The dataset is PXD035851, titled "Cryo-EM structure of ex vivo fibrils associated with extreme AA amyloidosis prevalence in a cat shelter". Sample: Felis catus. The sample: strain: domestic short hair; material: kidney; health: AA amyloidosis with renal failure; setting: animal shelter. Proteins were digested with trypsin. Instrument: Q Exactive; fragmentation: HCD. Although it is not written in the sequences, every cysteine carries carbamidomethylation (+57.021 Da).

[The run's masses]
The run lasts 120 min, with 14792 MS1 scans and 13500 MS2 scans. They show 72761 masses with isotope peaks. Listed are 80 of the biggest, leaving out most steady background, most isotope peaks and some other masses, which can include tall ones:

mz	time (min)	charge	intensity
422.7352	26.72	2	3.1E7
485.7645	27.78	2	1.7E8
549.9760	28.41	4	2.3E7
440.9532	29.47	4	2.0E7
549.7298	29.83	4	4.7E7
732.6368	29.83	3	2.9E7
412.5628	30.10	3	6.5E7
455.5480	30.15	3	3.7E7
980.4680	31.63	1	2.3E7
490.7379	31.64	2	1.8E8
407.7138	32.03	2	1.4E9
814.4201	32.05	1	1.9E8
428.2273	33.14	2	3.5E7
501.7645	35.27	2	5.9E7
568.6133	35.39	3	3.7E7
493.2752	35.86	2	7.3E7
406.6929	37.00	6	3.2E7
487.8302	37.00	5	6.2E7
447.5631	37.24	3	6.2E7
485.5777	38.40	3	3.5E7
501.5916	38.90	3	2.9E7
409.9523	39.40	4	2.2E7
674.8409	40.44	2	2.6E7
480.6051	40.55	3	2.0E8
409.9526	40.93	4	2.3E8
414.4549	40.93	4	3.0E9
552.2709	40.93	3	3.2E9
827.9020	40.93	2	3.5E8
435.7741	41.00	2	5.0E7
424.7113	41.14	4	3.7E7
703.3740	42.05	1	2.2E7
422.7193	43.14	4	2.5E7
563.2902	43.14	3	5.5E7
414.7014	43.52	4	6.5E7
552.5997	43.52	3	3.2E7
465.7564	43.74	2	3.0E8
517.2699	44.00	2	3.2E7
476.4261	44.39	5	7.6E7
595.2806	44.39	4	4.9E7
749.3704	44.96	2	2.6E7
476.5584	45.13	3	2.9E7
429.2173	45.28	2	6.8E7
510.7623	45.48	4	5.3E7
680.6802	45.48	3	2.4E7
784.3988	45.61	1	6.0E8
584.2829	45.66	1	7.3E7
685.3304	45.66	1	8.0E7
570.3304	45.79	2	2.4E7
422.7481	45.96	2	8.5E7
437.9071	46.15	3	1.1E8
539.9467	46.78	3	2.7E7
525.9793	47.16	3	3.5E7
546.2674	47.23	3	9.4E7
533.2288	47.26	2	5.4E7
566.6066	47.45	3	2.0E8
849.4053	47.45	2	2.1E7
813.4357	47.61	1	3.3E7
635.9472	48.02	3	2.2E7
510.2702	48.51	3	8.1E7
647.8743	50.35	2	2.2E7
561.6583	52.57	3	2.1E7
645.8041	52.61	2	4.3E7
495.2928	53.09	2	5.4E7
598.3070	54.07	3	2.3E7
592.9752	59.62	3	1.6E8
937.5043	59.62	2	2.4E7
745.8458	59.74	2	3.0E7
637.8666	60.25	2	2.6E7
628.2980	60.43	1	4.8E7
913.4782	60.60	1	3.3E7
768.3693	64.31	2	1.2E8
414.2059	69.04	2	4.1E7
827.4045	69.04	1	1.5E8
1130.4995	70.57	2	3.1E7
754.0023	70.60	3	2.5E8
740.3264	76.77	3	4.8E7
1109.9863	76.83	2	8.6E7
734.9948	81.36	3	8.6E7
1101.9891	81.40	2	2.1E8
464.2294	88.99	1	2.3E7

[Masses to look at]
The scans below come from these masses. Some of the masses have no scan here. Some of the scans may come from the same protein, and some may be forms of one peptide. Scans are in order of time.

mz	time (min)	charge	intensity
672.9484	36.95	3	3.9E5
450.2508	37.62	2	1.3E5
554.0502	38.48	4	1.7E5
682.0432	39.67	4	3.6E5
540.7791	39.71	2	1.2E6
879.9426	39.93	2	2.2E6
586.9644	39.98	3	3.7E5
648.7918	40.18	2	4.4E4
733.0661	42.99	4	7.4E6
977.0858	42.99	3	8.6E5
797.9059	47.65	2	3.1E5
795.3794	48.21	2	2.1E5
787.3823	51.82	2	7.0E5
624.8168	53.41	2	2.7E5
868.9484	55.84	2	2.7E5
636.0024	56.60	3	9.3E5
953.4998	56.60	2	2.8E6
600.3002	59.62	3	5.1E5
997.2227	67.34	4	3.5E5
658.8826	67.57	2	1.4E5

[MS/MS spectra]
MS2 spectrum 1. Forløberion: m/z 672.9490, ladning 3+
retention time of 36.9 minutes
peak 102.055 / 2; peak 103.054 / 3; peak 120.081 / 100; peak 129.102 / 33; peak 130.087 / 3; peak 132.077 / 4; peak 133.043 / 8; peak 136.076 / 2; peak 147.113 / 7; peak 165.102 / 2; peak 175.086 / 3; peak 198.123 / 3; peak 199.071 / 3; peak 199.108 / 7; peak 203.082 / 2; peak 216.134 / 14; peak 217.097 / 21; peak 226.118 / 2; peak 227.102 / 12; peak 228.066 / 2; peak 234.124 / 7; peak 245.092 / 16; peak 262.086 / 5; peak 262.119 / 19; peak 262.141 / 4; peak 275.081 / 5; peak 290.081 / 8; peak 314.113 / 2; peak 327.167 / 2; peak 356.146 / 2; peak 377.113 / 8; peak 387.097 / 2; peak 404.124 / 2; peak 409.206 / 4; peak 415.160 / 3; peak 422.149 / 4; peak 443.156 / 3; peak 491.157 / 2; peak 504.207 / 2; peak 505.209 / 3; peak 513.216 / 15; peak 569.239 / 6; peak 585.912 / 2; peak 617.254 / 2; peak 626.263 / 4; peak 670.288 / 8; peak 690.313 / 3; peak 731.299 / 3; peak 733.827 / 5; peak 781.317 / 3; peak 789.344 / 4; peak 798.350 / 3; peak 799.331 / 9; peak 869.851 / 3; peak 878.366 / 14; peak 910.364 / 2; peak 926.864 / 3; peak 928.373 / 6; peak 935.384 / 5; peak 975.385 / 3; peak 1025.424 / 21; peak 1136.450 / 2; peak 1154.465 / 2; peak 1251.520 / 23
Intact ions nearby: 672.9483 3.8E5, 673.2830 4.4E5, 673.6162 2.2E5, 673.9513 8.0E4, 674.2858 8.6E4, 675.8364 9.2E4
Labelled peaks: 147.113 is y1; 262.141 is y2; 409.206 is y3; 569.239 is y4; 670.288 is y5; 799.331 is y6; 928.373 is y7; 1025.424 is y8; 513.216 is y8^2+; 1154.465 is y9; 1251.520 is y10; 626.263 is y10^2+; 690.313 is y11^2+; 733.827 is y12^2+; 798.350 is y13^2+; 585.912 is y14^3+; 935.384 is y15^2+; 262.119 is b2; 422.149 is b3; 129.102 is y1-18; 130.087 is y1-17; 781.317 is y6-18; 910.364 is y7-18; 504.207 is y8-18^2+; 1136.450 is y9-18; 617.254 is y10-18^2+; 789.344 is y13-18^2+; 245.092 is b2-17; 975.385 is b8-17; 926.864 is b15-18^2+; 234.124 is a2; 198.123 is SK-18 internal; 199.108 is PE-28 internal; 216.134 is SK internal; 227.102 is PE internal; 262.086 is TC internal; 275.081 is NC internal; 290.081 is CE internal; 356.146 is EPE internal; 377.113 is CES internal; 404.124 is NCE internal; 491.157 is NCES internal; 505.209 is CESK internal; 102.055 is immonium E; 120.081 is immonium F; 133.043 is immonium C(cam)
Best candidate: FNCESKPEPEETCFDK
Conf.: near certain
Protein: Fibronectin (FN1, A0ABI7ZUC0)

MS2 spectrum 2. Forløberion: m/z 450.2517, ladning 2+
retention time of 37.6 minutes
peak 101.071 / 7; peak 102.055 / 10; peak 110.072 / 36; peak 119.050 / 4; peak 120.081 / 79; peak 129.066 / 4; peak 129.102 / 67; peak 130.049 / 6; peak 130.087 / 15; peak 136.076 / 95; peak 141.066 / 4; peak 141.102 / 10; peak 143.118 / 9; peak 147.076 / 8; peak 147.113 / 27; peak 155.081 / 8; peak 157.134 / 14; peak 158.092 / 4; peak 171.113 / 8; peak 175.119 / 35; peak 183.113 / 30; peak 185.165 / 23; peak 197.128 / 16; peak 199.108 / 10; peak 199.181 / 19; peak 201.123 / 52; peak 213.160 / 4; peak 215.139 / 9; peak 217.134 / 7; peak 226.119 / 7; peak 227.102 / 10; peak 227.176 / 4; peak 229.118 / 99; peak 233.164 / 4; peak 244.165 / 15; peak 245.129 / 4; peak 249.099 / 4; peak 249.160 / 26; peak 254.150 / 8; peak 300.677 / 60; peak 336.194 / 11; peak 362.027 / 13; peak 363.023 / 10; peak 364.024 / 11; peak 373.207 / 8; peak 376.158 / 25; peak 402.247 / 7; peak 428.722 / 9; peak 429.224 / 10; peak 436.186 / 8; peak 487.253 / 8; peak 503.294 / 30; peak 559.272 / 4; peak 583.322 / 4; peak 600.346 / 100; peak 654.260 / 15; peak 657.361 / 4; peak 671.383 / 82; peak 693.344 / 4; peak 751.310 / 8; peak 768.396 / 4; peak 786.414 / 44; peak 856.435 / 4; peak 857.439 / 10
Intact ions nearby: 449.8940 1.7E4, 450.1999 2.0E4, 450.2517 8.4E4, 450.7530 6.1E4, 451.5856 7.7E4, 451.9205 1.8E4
Labelled peaks: 175.119 is y1; 402.247 is y3; 503.294 is y4; 600.346 is y5; 300.677 is y5^2+; 671.383 is y6; 336.194 is y6^2+; 786.414 is y7; 229.118 is b2; 158.092 is y1-17; 583.322 is y5-17; 768.396 is y7-18; 201.123 is a2; 171.113 is PT-28 internal; 199.108 is PT internal
Best candidate: LDAPTNLR
Conf.: near certain
Protein: Fibronectin (FN1, A0ABI7ZUC0)

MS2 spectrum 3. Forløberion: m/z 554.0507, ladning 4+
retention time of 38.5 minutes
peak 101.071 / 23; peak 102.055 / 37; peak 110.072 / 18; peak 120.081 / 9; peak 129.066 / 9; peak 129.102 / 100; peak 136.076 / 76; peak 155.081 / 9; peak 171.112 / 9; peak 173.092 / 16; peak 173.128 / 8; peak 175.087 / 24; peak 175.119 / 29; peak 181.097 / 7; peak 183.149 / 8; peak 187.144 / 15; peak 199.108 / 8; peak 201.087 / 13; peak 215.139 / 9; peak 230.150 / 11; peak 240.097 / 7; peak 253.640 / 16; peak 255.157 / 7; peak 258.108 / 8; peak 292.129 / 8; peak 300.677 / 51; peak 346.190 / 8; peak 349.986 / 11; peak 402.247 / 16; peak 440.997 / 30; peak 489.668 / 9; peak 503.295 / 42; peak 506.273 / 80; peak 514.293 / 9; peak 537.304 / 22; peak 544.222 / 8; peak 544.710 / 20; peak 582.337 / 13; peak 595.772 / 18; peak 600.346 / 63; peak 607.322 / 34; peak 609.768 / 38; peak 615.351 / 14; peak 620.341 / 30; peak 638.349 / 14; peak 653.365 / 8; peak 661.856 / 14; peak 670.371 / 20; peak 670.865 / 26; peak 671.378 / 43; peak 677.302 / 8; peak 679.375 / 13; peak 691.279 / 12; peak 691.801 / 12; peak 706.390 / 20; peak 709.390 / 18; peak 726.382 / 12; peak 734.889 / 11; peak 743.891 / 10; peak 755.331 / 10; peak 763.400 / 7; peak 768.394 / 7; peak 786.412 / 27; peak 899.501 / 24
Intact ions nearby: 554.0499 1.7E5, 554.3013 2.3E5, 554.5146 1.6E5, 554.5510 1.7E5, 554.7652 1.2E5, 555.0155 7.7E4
Relative to scan 2, the neutral mass is about 1313.68 Da heavier. Recurring here: scan 2's y1, y3, y4, y5, y5^2+, y6 and y7.
Labelled peaks: 175.119 is y1; 402.247 is y3; 503.295 is y4; 600.346 is y5; 300.677 is y5^2+; 671.378 is y6; 786.412 is y7; 899.501 is y8; 514.293 is y9^2+; 615.351 is y11^2+; 679.375 is y12^2+; 743.891 is y13^2+; 173.092 is b3^2+; 582.337 is y5-18; 653.365 is y6-18; 768.394 is y7-18; 670.371 is y12-18^2+; 670.865 is y12-17^2+; 734.889 is y13-18^2+; 537.304 is b5-18; 638.349 is b6-18; 709.390 is b7-18; 763.400 is b14-17^2+; 102.055 is a1; 171.112 is PT-28 internal; 181.097 is PT-18 internal; 187.144 is LT-28 internal; 199.108 is PT internal; 201.087 is AE internal; 215.139 is LT internal; 230.150 is TK internal; 240.097 is EQ-18 internal; 258.108 is EQ internal; 101.071 is immonium Q
Best candidate: ESKPLTAEQTTKLDAPTNLR
Conf.: near certain
Protein: Fibronectin (FN1, A0ABI7ZUC0)

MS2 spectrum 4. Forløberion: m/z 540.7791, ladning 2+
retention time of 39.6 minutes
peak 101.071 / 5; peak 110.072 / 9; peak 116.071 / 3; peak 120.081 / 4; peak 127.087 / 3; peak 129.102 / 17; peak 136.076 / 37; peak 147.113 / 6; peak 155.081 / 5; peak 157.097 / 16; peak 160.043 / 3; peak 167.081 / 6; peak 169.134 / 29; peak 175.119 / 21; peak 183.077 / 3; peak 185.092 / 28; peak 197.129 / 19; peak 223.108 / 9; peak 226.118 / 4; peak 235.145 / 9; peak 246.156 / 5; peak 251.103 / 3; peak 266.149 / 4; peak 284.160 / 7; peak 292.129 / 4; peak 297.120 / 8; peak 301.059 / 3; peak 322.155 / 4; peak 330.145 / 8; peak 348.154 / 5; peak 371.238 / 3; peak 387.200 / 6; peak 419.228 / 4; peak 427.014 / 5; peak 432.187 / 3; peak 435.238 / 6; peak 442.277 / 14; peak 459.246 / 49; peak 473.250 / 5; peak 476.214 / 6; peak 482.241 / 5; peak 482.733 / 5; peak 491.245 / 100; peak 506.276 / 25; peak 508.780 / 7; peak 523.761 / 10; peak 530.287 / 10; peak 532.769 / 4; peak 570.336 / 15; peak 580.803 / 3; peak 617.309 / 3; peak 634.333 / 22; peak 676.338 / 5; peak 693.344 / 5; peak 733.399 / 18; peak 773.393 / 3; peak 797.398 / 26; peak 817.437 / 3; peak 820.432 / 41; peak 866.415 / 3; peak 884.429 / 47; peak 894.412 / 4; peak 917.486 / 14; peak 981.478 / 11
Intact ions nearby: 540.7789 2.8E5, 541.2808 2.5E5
Labelled peaks: 175.119 is y1; 322.155 is y2; 435.238 is y3; 506.276 is y4; 634.333 is y5; 797.398 is y6; 884.429 is y7; 981.478 is y8; 491.245 is y8^2+; 197.129 is b2; 284.160 is b3; 371.238 is y3-64; 442.277 is y4-64; 570.336 is y5-64; 617.309 is y5-17; 733.399 is y6-64; 820.432 is y7-64; 866.415 is y7-18; 917.486 is y8-64; 459.246 is y8-64^2+; 482.241 is y8-18^2+; 482.733 is y8-17^2+; 266.149 is b3-18; 169.134 is a2; 508.780 is prec-64^2+; 157.097 is PS-28 internal; 167.081 is PS-18 internal; 185.092 is PS internal; 223.108 is SY-28 internal; 251.103 is SY internal; 292.129 is YQ internal; 330.145 is PSY-18 internal; 348.154 is PSY internal; 476.214 is PSYQ internal; 101.071 is immonium Q; 136.076 is immonium Y
Best candidate: VPSYQALM[Oxidation]R
Conf.: near certain
Protein: VWFA domain-containing protein (COL6A1, A0ABI8AFY4)

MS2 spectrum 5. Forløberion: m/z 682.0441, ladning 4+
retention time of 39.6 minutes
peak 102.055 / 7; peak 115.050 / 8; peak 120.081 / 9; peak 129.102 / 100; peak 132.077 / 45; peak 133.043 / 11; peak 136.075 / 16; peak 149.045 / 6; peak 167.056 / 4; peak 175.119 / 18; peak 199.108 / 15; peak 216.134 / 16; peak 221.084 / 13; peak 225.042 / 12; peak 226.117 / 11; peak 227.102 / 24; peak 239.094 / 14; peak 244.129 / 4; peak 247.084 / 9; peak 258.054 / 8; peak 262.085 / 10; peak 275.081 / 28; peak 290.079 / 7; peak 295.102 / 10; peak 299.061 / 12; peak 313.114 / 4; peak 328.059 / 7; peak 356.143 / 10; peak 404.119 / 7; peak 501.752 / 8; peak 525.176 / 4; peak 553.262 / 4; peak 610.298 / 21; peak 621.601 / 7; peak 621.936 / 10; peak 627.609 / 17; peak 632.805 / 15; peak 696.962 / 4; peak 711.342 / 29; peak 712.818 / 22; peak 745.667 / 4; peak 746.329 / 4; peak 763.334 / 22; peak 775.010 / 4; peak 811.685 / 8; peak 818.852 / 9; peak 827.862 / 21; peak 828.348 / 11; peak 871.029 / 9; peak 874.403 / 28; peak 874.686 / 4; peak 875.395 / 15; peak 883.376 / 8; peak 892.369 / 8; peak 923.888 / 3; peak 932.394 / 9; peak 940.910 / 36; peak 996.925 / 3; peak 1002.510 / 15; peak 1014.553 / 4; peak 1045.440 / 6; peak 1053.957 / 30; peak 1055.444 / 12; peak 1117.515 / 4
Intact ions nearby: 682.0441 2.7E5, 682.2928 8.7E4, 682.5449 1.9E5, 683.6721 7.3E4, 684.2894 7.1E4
Labelled peaks: 175.119 is y1; 553.262 is y4; 610.298 is y5; 711.342 is y6; 874.403 is y7; 1002.510 is y8; 501.752 is y8^2+; 1117.515 is y9; 632.805 is y10^2+; 712.818 is y11^2+; 763.334 is y12^2+; 827.862 is y13^2+; 892.369 is y14^2+; 940.910 is y15^2+; 627.609 is y15^3+; 1053.957 is y17^2+; 745.667 is y18^3+; 871.029 is y21^3+; 275.081 is b2; 404.119 is b3; 818.852 is y13-18^2+; 883.376 is y14-18^2+; 932.394 is y15-17^2+; 996.925 is y16-17^2+; 1045.440 is y17-17^2+; 258.054 is b2-17; 247.084 is a2; 199.108 is PE-28 internal; 216.134 is SK internal; 227.102 is PE internal; 244.129 is DK internal; 262.085 is TC internal; 290.079 is CE internal; 356.143 is EPE internal; 102.055 is immonium E; 120.081 is immonium F; 133.043 is immonium C(cam); 136.075 is immonium Y
Best candidate: NCESKPEPEETCFDKYTGNTYR
Conf.: near certain
Protein: Fibronectin (FN1, A0ABI7ZUC0)

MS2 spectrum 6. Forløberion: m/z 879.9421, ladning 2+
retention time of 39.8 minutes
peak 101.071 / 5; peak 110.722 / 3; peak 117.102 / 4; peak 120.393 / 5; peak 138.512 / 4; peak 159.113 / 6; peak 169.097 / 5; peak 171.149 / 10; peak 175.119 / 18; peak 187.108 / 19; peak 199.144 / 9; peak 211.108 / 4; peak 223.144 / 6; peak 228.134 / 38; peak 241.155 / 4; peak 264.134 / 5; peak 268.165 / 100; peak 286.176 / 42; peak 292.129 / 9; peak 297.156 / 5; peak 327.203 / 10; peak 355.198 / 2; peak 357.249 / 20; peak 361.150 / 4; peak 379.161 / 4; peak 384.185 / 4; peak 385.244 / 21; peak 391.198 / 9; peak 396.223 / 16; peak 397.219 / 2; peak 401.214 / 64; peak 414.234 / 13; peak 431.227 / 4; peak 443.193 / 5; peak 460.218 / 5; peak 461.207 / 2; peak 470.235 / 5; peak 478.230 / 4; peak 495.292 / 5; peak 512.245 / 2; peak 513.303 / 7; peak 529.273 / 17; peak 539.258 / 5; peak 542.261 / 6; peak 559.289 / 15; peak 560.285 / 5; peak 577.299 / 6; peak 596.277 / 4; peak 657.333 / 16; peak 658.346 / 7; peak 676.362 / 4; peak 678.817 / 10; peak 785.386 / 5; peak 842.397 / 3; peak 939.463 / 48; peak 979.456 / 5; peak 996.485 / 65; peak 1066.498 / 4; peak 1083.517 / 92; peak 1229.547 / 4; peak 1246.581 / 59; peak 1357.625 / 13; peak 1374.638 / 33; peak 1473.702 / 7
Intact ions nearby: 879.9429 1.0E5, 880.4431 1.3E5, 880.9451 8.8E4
Labelled peaks: 175.119 is y1; 401.214 is y3; 529.273 is y4; 657.333 is y5; 785.386 is y6; 939.463 is y8; 470.235 is y8^2+; 996.485 is y9; 1083.517 is y10; 542.261 is y10^2+; 1246.581 is y11; 1374.638 is y12; 1473.702 is y13; 187.108 is b2; 286.176 is b3; 385.244 is b4; 513.303 is b5; 676.362 is b6; 384.185 is y3-17; 512.245 is y4-17; 979.456 is y9-17; 1066.498 is y10-17; 1229.547 is y11-17; 678.817 is y12-18^2+; 169.097 is b2-18; 268.165 is b3-18; 495.292 is b5-18; 159.113 is a2; 357.249 is a4; 171.149 is VV-28 internal; 199.144 is VV internal; 228.134 is VQ internal; 264.134 is QY-28 internal; 292.129 is QY internal; 327.203 is VVQ internal; 361.150 is QYS-18 internal; 379.161 is QYS internal; 391.198 is VQY internal; 414.234 is SVVQ internal; 478.230 is VQYS internal; 539.258 is PGQQQ internal; 101.071 is immonium Q
Best candidate: VSVVQYSGPGQQQPER
Conf.: near certain
Protein: VWFA domain-containing protein (COL6A1, A0ABI8AFY4)

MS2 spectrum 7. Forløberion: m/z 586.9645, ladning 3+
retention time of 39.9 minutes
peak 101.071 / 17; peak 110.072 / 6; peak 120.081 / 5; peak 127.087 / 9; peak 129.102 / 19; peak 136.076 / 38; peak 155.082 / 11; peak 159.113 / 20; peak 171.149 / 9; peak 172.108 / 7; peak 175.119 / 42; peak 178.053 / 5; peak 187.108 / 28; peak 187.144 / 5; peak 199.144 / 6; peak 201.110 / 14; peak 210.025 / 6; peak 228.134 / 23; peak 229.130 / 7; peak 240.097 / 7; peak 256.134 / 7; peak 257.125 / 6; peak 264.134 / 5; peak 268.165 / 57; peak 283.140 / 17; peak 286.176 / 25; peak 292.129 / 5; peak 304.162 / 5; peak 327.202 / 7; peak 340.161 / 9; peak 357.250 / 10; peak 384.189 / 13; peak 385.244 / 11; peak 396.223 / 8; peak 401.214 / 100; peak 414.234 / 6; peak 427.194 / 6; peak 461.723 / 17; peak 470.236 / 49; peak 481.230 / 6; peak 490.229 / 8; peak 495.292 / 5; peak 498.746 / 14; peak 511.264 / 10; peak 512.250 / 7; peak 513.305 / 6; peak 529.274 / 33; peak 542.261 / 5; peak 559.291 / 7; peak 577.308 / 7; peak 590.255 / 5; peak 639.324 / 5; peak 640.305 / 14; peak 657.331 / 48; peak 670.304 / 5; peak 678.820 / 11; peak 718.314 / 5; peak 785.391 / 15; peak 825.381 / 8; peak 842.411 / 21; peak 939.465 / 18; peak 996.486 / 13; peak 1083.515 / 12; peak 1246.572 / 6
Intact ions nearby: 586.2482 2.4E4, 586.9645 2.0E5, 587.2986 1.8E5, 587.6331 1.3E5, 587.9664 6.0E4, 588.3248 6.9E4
Same neutral mass as scan 6, in a different charge state and at about the same time. Shared peaks include scan 6's y5, y6, y8, y8^2+, y9, y10, y10^2+ and y11.
Labelled peaks: 175.119 is y1; 304.162 is y2; 401.214 is y3; 201.110 is y3^2+; 529.274 is y4; 657.331 is y5; 785.391 is y6; 842.411 is y7; 939.465 is y8; 470.236 is y8^2+; 996.486 is y9; 498.746 is y9^2+; 1083.515 is y10; 542.261 is y10^2+; 1246.572 is y11; 187.108 is b2; 286.176 is b3; 385.244 is b4; 513.305 is b5; 384.189 is y3-17; 511.264 is y4-18; 512.250 is y4-17; 256.134 is y4-18^2+; 639.324 is y5-18; 640.305 is y5-17; 825.381 is y7-17; 461.723 is y8-17^2+; 490.229 is y9-17^2+; 678.820 is y12-18^2+; 268.165 is b3-18; 495.292 is b5-18; 159.113 is a2; 357.250 is a4; 127.087 is GP-28 internal; 155.082 is GP internal; 171.149 is VV-28 internal; 199.144 is VV internal; 228.134 is VQ internal; 229.130 is QQ-28 internal; 257.125 is QQ internal; 264.134 is QY-28 internal; 283.140 is PGQ internal; 292.129 is QY internal; 327.202 is VVQ internal; 340.161 is GPGQ internal; 414.234 is SVVQ internal; 101.071 is immonium Q; 136.076 is immonium Y
Best candidate: VSVVQYSGPGQQQPER
Conf.: near certain
Protein: VWFA domain-containing protein (COL6A1, A0ABI8AFY4)

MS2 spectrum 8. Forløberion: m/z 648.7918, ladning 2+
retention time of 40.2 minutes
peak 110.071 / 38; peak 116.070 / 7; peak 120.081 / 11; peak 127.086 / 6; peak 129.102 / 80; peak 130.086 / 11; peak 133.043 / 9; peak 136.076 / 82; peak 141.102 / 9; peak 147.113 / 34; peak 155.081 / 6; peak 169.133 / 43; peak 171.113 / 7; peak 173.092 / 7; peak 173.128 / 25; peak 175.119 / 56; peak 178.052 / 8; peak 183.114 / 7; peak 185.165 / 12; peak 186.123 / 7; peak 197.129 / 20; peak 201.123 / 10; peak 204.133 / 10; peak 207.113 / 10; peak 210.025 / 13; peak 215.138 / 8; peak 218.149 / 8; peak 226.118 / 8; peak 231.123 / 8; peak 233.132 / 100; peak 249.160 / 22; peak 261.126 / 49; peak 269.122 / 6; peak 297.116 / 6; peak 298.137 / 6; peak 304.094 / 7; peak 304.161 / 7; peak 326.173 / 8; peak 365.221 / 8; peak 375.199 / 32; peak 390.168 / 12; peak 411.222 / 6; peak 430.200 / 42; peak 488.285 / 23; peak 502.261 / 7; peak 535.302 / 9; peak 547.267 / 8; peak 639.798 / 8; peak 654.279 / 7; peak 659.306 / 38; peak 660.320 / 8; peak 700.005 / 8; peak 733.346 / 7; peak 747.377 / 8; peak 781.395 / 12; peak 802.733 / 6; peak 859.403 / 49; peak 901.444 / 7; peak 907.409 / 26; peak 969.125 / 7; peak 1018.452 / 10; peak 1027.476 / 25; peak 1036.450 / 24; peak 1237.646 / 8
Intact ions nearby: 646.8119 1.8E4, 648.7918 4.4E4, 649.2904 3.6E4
Labelled peaks: 147.113 is y1; 204.133 is y2; 375.199 is y4; 488.285 is y5; 747.377 is y7; 907.409 is y8; 1036.450 is y9; 261.126 is b2; 390.168 is b3; 129.102 is y1-18; 130.086 is y1-17; 186.123 is y2-18; 1018.452 is y9-18; 197.129 is b2-64; 326.173 is b3-64; 233.132 is a2; 133.043 is immonium C(cam)
Best candidate: M[Oxidation]LECVCLGNGK
Conf.: near certain
Protein: Fibronectin (FN1, A0ABI7ZUC0)

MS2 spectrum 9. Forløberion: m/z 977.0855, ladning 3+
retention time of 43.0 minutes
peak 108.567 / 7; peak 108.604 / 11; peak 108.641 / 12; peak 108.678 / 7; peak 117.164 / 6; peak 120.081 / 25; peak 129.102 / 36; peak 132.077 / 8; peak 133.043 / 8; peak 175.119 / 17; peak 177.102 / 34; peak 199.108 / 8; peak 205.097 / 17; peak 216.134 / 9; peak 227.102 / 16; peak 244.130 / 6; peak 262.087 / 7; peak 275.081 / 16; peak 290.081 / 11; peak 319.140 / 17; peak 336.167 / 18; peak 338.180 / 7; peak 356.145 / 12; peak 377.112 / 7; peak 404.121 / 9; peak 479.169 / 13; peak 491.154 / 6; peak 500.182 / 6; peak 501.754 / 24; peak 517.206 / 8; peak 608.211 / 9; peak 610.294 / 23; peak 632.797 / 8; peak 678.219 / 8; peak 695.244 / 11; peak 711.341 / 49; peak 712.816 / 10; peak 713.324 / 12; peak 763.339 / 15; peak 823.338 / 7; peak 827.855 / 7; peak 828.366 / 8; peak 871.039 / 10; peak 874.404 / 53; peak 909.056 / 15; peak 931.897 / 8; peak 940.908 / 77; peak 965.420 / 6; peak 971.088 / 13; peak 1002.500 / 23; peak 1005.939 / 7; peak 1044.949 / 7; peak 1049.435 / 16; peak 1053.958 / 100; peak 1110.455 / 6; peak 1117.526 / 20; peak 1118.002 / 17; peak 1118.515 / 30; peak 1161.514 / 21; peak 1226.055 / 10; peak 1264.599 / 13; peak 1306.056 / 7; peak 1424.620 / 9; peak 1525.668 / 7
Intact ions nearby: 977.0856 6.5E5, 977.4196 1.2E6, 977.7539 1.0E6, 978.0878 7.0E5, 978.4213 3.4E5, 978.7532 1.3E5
Relative to scan 5, this peptide measures about 204.09 Da heavier. Recurring here: that scan's y9, y10^2+, y11^2+, y12^2+, y13^2+, y15^2+, y17^2+ and y21^3+. Moved by the same mass: that scan's b2 to 479.169 (b4 here), b3 to 608.211 (b5 here).
Labelled peaks: 175.119 is y1; 338.180 is y2; 610.294 is y5; 711.341 is y6; 874.404 is y7; 1002.500 is y8; 501.754 is y8^2+; 1117.526 is y9; 1264.599 is y10; 632.797 is y10^2+; 1424.620 is y11; 712.816 is y11^2+; 1525.668 is y12; 763.339 is y12^2+; 827.855 is y13^2+; 940.908 is y15^2+; 1053.958 is y17^2+; 1118.002 is y18^2+; 1161.514 is y19^2+; 1306.056 is y21^2+; 871.039 is y21^3+; 909.056 is y22^3+; 205.097 is b2; 319.140 is b3; 479.169 is b4; 608.211 is b5; 695.244 is b6; 823.338 is b7; 1049.435 is b9; 931.897 is y15-18^2+; 1044.949 is y17-18^2+; 678.219 is b6-17; 177.102 is a2; 971.088 is prec-18^3+; 199.108 is PE-28 internal; 216.134 is SK internal; 227.102 is PE internal; 244.130 is DK internal; 262.087 is TC internal; 275.081 is NC internal; 290.081 is CE internal; 356.145 is EPE internal; 377.112 is CES internal; 404.121 is NCE internal; 491.154 is NCES internal; 120.081 is immonium F; 133.043 is immonium C(cam); 713.324 is y11^2+ M+1
Best candidate: GFNCESKPEPEETCFDKYTGNTYR
Conf.: near certain
Protein: Fibronectin (FN1, A0ABI7ZUC0)

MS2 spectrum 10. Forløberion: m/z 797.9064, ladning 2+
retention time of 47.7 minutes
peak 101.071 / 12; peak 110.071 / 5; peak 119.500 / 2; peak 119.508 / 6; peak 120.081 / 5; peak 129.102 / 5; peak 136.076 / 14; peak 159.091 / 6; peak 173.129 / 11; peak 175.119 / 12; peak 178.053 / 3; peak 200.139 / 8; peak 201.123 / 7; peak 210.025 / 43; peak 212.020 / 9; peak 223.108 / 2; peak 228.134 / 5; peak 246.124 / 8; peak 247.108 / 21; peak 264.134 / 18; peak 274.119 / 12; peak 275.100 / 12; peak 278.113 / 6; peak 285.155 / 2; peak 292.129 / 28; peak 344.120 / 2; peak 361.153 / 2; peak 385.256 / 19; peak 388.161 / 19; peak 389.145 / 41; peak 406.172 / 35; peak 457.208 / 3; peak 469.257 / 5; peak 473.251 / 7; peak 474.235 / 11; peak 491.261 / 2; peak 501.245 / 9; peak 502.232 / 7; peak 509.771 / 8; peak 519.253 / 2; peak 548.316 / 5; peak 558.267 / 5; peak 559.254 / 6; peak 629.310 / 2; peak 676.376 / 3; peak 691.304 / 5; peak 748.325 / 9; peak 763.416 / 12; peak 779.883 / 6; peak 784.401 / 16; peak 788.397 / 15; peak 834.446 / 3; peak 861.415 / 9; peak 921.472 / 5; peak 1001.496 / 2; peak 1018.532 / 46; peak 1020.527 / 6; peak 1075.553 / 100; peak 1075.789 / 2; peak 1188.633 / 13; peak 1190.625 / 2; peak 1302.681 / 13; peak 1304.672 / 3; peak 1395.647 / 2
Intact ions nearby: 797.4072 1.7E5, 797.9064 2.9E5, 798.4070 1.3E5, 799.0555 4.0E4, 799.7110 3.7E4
Labelled peaks: 175.119 is y1; 385.256 is y3; 548.316 is y4; 676.376 is y5; 763.416 is y6; 834.446 is y7; 921.472 is y8; 1018.532 is y9; 509.771 is y9^2+; 1075.553 is y10; 1188.633 is y11; 1302.681 is y12; 292.129 is b2; 406.172 is b3; 519.253 is b4; 1001.496 is y9-17; 274.119 is b2-18; 275.100 is b2-17; 388.161 is b3-18; 389.145 is b3-17; 501.245 is b4-18; 502.232 is b4-17; 558.267 is b5-18; 559.254 is b5-17; 101.071 is a1; 264.134 is a2; 491.261 is a4; 788.397 is prec-18^2+; 200.139 is NI-28 internal; 228.134 is NI internal; 278.113 is YN internal; 285.155 is NIG internal; 136.076 is immonium Y
Best candidate: QYNIGPSASQYPLR selected as M+1
Conf.: near certain
Protein: Fibronectin (FN1, A0ABI7ZUC0)

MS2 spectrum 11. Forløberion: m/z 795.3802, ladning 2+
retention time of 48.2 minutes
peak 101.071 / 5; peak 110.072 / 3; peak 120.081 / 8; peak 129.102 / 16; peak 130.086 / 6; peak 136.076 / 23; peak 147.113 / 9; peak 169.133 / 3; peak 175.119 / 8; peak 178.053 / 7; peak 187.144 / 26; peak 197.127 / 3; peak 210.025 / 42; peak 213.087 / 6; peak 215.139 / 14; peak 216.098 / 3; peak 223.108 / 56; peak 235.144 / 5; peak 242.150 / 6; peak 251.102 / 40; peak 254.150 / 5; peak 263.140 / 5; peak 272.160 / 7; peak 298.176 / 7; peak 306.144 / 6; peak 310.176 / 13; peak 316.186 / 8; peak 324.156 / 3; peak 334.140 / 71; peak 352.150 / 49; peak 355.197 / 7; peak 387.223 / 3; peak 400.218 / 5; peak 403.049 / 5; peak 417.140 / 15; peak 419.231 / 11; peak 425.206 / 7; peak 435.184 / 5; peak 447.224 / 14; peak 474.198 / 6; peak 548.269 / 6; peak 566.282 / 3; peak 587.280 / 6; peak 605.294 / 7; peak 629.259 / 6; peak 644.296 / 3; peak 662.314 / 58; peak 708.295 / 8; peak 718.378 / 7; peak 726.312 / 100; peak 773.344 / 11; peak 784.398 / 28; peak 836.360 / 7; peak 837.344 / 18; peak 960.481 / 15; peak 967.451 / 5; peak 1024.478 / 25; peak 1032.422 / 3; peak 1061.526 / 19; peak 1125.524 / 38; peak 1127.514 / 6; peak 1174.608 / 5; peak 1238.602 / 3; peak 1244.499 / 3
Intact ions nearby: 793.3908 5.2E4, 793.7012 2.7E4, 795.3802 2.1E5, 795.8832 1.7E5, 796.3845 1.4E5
Labelled peaks: 147.113 is y1; 310.176 is y2; 425.206 is y3; 629.259 is y5; 726.312 is y6; 967.451 is y8; 1024.478 is y9; 1125.524 is y10; 1238.602 is y11; 251.102 is b2; 352.150 is b3; 566.282 is b5; 129.102 is y1-18; 130.086 is y1-17; 662.314 is y6-64; 708.295 is y6-18; 836.360 is y7-18; 837.344 is y7-17; 960.481 is y9-64; 1061.526 is y10-64; 1174.608 is y11-64; 334.140 is b3-18; 447.224 is b4-18; 548.269 is b5-18; 605.294 is b6-18; 718.378 is b7-18; 223.108 is a2; 324.156 is a3; 187.144 is TI-28 internal; 197.127 is TI-18 internal; 215.139 is TI internal; 242.150 is LQ internal; 254.150 is ITG-18 internal; 272.160 is ITG internal; 298.176 is TIT-18 internal; 316.186 is TIT internal; 400.218 is TGLQ internal; 101.071 is immonium Q; 136.076 is immonium Y
Best candidate: SYTITGLQPGM[Oxidation]DYK
Conf.: near certain
Protein: Fibronectin (FN1, A0ABI7ZUC0)

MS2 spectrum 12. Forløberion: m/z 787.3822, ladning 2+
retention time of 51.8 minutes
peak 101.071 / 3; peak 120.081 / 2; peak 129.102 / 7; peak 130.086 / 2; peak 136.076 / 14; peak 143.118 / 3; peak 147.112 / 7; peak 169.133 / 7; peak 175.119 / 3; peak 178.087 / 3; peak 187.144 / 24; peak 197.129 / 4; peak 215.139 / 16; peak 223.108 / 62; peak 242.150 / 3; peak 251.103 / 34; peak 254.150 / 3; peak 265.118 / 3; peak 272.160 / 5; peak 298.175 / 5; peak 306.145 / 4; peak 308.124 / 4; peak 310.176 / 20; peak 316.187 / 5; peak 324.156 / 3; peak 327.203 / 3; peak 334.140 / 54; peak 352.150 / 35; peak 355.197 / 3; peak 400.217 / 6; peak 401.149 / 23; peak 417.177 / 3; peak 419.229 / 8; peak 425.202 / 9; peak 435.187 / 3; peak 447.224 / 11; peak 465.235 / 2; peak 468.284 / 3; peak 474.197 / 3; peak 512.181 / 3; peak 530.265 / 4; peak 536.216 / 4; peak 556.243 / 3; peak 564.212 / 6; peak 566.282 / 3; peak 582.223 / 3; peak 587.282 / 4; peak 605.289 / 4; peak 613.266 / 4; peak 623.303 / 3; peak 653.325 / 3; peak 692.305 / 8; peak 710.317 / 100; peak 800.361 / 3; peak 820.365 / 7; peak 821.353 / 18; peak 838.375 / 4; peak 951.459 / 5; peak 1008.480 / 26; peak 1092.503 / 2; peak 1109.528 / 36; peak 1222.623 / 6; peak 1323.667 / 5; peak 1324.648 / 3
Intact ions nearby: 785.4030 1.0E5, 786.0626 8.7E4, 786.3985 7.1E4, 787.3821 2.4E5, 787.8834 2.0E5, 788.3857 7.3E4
Relative to scan 11, the neutral mass is about 16.00 Da lighter. The peaks in common include scan 11's b2, b3, b5, y1, y2 and y3. Moved by the same mass: scan 11's y5 to 613.266, y6 to 710.317, y8 to 951.459, y9 to 1008.480, y10 to 1109.528.
Labelled peaks: 147.112 is y1; 310.176 is y2; 425.202 is y3; 556.243 is y4; 613.266 is y5; 710.317 is y6; 838.375 is y7; 951.459 is y8; 1008.480 is y9; 1109.528 is y10; 1222.623 is y11; 1323.667 is y12; 251.103 is b2; 352.150 is b3; 465.235 is b4; 566.282 is b5; 623.303 is b6; 129.102 is y1-18; 130.086 is y1-17; 692.305 is y6-18; 820.365 is y7-18; 821.353 is y7-17; 1092.503 is y10-17; 653.325 is y12-18^2+; 334.140 is b3-18; 447.224 is b4-18; 605.289 is b6-18; 223.108 is a2; 324.156 is a3; 187.144 is TI-28 internal; 197.129 is TI-18 internal; 215.139 is TI internal; 242.150 is LQ internal; 254.150 is ITG-18 internal; 265.118 is YT internal; 272.160 is ITG internal; 298.175 is TIT-18 internal; 316.187 is TIT internal; 400.217 is TGLQ internal; 401.149 is PGMD internal; 564.212 is PGMDY internal; 101.071 is immonium Q; 136.076 is immonium Y
Best candidate: SYTITGLQPGMDYK
Conf.: near certain
Protein: Fibronectin (FN1, A0ABI7ZUC0)

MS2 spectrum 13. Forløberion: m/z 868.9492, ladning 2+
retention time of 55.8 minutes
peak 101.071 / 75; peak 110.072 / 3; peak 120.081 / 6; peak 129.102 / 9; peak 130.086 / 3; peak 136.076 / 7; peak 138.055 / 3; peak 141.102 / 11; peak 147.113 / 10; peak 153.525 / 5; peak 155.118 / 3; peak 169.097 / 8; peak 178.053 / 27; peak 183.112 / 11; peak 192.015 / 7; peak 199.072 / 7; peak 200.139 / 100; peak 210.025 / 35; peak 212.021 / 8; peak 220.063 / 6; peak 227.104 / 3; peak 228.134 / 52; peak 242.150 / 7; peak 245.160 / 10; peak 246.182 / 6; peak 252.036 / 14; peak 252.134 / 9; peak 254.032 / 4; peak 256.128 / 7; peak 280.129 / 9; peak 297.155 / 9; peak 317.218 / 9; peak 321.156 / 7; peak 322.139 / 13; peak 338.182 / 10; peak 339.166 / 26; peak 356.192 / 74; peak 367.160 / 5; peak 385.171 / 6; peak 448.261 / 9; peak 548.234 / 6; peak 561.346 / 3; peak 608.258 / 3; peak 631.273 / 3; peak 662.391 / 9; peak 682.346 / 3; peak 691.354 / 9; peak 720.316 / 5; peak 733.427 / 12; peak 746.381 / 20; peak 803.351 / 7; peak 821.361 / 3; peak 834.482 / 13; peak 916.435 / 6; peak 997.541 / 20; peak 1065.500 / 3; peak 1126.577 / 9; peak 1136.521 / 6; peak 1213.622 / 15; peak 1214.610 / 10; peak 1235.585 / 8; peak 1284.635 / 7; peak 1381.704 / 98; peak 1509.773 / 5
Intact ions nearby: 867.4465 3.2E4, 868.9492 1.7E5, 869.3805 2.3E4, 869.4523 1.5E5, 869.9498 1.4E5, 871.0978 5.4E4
Labelled peaks: 147.113 is y1; 246.182 is y2; 317.218 is y3; 448.261 is y4; 561.346 is y5; 662.391 is y6; 733.427 is y7; 834.482 is y8; 997.541 is y9; 1126.577 is y10; 1213.622 is y11; 1284.635 is y12; 1381.704 is y13; 691.354 is y13^2+; 1509.773 is y14; 228.134 is b2; 356.192 is b3; 129.102 is y1-18; 130.086 is y1-17; 682.346 is y13-18^2+; 746.381 is y14-18^2+; 338.182 is b3-18; 339.166 is b3-17; 200.139 is a2; 141.102 is PA-28 internal; 169.097 is PA internal; 242.150 is LQ internal; 256.128 is PAS internal; 297.155 is QPA internal; 385.171 is PASE internal; 548.234 is PASEY internal; 101.071 is immonium Q; 136.076 is immonium Y
Best candidate: NLQPASEYTATLMAVK
Conf.: near certain
Protein: Fibronectin (FN1, A0ABI7ZUC0)

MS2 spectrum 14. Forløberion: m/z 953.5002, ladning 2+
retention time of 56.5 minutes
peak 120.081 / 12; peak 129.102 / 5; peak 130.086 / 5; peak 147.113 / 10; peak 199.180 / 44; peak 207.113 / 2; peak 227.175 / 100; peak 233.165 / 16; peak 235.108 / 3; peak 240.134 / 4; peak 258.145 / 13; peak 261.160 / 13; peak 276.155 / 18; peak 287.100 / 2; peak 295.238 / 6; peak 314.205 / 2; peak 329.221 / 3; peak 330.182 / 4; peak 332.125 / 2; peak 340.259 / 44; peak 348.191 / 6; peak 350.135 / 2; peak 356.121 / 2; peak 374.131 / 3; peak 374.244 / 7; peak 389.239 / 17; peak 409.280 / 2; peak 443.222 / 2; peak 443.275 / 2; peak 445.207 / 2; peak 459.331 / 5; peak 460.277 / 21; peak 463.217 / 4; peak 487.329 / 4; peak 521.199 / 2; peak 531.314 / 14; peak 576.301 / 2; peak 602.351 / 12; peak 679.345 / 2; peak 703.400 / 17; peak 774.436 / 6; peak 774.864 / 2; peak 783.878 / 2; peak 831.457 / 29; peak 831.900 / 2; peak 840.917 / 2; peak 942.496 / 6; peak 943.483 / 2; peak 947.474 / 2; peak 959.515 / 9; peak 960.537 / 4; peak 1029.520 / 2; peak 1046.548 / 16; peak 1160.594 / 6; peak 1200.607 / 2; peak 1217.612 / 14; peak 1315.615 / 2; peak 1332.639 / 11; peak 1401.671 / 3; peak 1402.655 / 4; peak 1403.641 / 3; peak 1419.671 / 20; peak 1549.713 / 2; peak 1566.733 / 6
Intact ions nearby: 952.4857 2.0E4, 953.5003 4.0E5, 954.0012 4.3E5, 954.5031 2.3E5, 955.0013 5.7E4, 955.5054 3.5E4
Labelled peaks: 147.113 is y1; 276.155 is y2; 389.239 is y3; 460.277 is y4; 531.314 is y5; 602.351 is y6; 703.400 is y7; 774.436 is y8; 831.457 is y9; 959.515 is y10; 1046.548 is y11; 1160.594 is y12; 1217.612 is y13; 1332.639 is y14; 1419.671 is y15; 1566.733 is y16; 783.878 is y16^2+; 227.175 is b2; 340.259 is b3; 487.329 is b4; 129.102 is y1-18; 130.086 is y1-17; 258.145 is y2-18; 942.496 is y10-17; 1029.520 is y11-17; 1315.615 is y14-17; 1401.671 is y15-18; 1402.655 is y15-17; 1549.713 is y16-17; 774.864 is y16-18^2+; 831.900 is y17-17^2+; 199.180 is a2; 459.331 is a4; 207.113 is FS-28 internal; 233.165 is LF-28 internal; 235.108 is FS internal; 261.160 is LF internal; 287.100 is DGN internal; 330.182 is LFS-18 internal; 332.125 is FSD-18 internal; 348.191 is LFS internal; 350.135 is FSD internal; 374.131 is SDGN internal; 374.244 is LLF internal; 463.217 is LFSD internal; 120.081 is immonium F
Best candidate: LLLFSDGNSQGATAAAIEK
Conf.: near certain
Protein: VWFA domain-containing protein (COL6A1, A0ABI8AFY4)

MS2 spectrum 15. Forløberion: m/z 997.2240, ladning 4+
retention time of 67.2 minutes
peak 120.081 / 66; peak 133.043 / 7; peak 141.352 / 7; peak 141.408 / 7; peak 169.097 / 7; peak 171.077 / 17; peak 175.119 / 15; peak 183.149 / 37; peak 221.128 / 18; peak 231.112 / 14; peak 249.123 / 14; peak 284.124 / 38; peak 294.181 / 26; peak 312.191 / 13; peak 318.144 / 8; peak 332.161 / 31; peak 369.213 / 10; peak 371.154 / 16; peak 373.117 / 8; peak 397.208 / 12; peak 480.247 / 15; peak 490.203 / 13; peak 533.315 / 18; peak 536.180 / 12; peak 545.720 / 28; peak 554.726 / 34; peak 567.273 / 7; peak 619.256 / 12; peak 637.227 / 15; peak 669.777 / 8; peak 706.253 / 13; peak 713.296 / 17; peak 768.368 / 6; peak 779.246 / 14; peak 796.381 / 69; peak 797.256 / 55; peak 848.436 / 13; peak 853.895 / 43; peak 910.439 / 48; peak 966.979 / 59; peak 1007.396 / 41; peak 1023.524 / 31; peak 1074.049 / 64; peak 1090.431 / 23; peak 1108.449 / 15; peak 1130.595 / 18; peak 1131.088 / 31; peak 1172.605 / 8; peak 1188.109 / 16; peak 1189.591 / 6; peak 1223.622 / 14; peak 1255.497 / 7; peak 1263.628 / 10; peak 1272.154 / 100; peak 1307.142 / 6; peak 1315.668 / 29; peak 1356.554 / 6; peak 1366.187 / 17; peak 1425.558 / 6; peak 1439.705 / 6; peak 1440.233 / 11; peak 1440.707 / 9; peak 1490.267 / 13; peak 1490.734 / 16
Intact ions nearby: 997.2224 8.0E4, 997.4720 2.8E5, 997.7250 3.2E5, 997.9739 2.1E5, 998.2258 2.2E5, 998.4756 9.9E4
Labelled peaks: 175.119 is y1; 533.315 is y4; 567.273 is y9^2+; 796.381 is y15^2+; 853.895 is y16^2+; 910.439 is y17^2+; 966.979 is y18^2+; 1023.524 is y19^2+; 1074.049 is y20^2+; 1130.595 is y21^2+; 1188.109 is y22^2+; 1223.622 is y23^2+; 1272.154 is y24^2+; 848.436 is y24^3+; 1315.668 is y25^2+; 1366.187 is y26^2+; 1439.705 is y27^2+; 1490.267 is y28^2+; 373.117 is b3; 536.180 is b4; 637.227 is b5; 797.256 is b6; 1007.396 is b8; 1108.449 is b9; 1255.497 is b10; 1356.554 is b11; 1263.628 is y24-17^2+; 1307.142 is y25-17^2+; 779.246 is b6-18; 1090.431 is b9-18; 1425.558 is b12-18; 133.043 is a1; 169.097 is PA internal; 221.128 is TF-28 internal; 231.112 is TF-18 internal; 249.123 is TF internal; 284.124 is PAD internal; 294.181 is PIT-18 internal; 312.191 is PIT internal; 371.154 is SPAD internal; 397.208 is PADI internal; 120.081 is immonium F; 1131.088 is y21^2+ M+1
Best candidate: CPDYTCPITFTSPADITILLDGSASVGSHNFDTTRR
Conf.: likely
Close rivals: PCDYTCPITFTSPADITILLDGSASVGSHNFDTTRR (long shot)
These differ by one swap of neighbours.
Protein: VWFA domain-containing protein (COL6A1, A0ABI8AFY4), if the peptide is right

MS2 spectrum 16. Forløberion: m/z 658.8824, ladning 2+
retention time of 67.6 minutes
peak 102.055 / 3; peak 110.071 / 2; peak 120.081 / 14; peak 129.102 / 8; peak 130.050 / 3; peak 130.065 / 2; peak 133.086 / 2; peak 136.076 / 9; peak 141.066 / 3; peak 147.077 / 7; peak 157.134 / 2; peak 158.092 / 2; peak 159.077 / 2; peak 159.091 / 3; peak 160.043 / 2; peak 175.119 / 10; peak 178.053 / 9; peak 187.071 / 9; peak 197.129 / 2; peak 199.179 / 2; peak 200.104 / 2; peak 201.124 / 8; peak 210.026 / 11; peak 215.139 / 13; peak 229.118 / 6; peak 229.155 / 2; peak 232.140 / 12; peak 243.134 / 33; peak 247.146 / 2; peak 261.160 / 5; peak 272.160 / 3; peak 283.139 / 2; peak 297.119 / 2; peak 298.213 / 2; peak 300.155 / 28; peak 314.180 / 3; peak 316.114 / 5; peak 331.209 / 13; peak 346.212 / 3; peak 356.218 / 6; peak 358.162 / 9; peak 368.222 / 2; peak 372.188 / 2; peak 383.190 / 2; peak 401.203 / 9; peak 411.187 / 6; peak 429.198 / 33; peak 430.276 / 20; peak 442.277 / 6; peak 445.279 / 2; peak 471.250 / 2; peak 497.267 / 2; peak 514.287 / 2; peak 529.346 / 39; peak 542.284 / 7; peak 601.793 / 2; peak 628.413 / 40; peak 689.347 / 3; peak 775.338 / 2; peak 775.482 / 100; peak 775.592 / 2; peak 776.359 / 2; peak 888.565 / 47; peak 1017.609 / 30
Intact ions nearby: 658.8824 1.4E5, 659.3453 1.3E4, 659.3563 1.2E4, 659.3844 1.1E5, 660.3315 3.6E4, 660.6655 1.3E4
Labelled peaks: 175.119 is y1; 232.140 is y2; 331.209 is y3; 430.276 is y4; 529.346 is y5; 628.413 is y6; 775.482 is y7; 888.565 is y8; 1017.609 is y9; 187.071 is b2; 300.155 is b3; 429.198 is b4; 542.284 is b5; 689.347 is b6; 158.092 is y1-17; 314.180 is y3-17; 411.187 is b4-18; 159.077 is a2; 272.160 is a3; 401.203 is a4; 514.287 is a5; 201.124 is DI-28 internal; 215.139 is IE-28 internal; 229.118 is DI internal; 243.134 is IE internal; 247.146 is FV internal; 261.160 is IF internal; 298.213 is VVV internal; 346.212 is FVV internal; 356.218 is IEI internal; 358.162 is DIE internal; 445.279 is FVVV internal; 102.055 is immonium E; 120.081 is immonium F
Best candidate: ADIEIFVVVVGR
Conf.: near certain
Protein: VWFA domain-containing protein (COL6A1, A0ABI8AFY4)

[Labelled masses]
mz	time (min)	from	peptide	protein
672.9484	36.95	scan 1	FNCESKPEPEETCFDK	FN1
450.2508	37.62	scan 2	LDAPTNLR	FN1
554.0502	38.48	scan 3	ESKPLTAEQTTKLDAPTNLR	FN1
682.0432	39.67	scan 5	NCESKPEPEETCFDKYTGNTYR	FN1
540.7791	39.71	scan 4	VPSYQALM[Oxidation]R	COL6A1
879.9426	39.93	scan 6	VSVVQYSGPGQQQPER	COL6A1
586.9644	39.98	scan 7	VSVVQYSGPGQQQPER	COL6A1
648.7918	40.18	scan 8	M[Oxidation]LECVCLGNGK	FN1
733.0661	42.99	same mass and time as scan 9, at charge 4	GFNCESKPEPEETCFDKYTGNTYR	FN1
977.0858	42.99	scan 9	GFNCESKPEPEETCFDKYTGNTYR	FN1
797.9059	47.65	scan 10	QYNIGPSASQYPLR selected as M+1	FN1
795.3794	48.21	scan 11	SYTITGLQPGM[Oxidation]DYK	FN1
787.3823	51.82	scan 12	SYTITGLQPGMDYK	FN1
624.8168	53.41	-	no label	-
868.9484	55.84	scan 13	NLQPASEYTATLMAVK	FN1
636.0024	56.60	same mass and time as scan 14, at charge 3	LLLFSDGNSQGATAAAIEK	COL6A1
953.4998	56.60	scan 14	LLLFSDGNSQGATAAAIEK	COL6A1
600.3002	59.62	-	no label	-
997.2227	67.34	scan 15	CPDYTCPITFTSPADITILLDGSASVGSHNFDTTRR (uncertain)	COL6A1, if the peptide is right
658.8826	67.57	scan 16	ADIEIFVVVVGR	COL6A1

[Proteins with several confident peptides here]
- Scans 1, 2, 3, 5, 8, 9, 10, 11, 12 and 13: 9 peptides of Fibronectin (FN1, A0ABI7ZUC0). These scans cover residues 84-107, 164-174, 985-1004, 1041-1070 and 1958-1971 of its 2475 residues.
- Scans 4, 6, 7, 14 and 16: 4 peptides of VWFA domain-containing protein (COL6A1, A0ABI8AFY4). These scans cover residues 872-887, 938-956, 964-975 and 1005-1013 of its 1027 residues. Scan 15 may belong here too.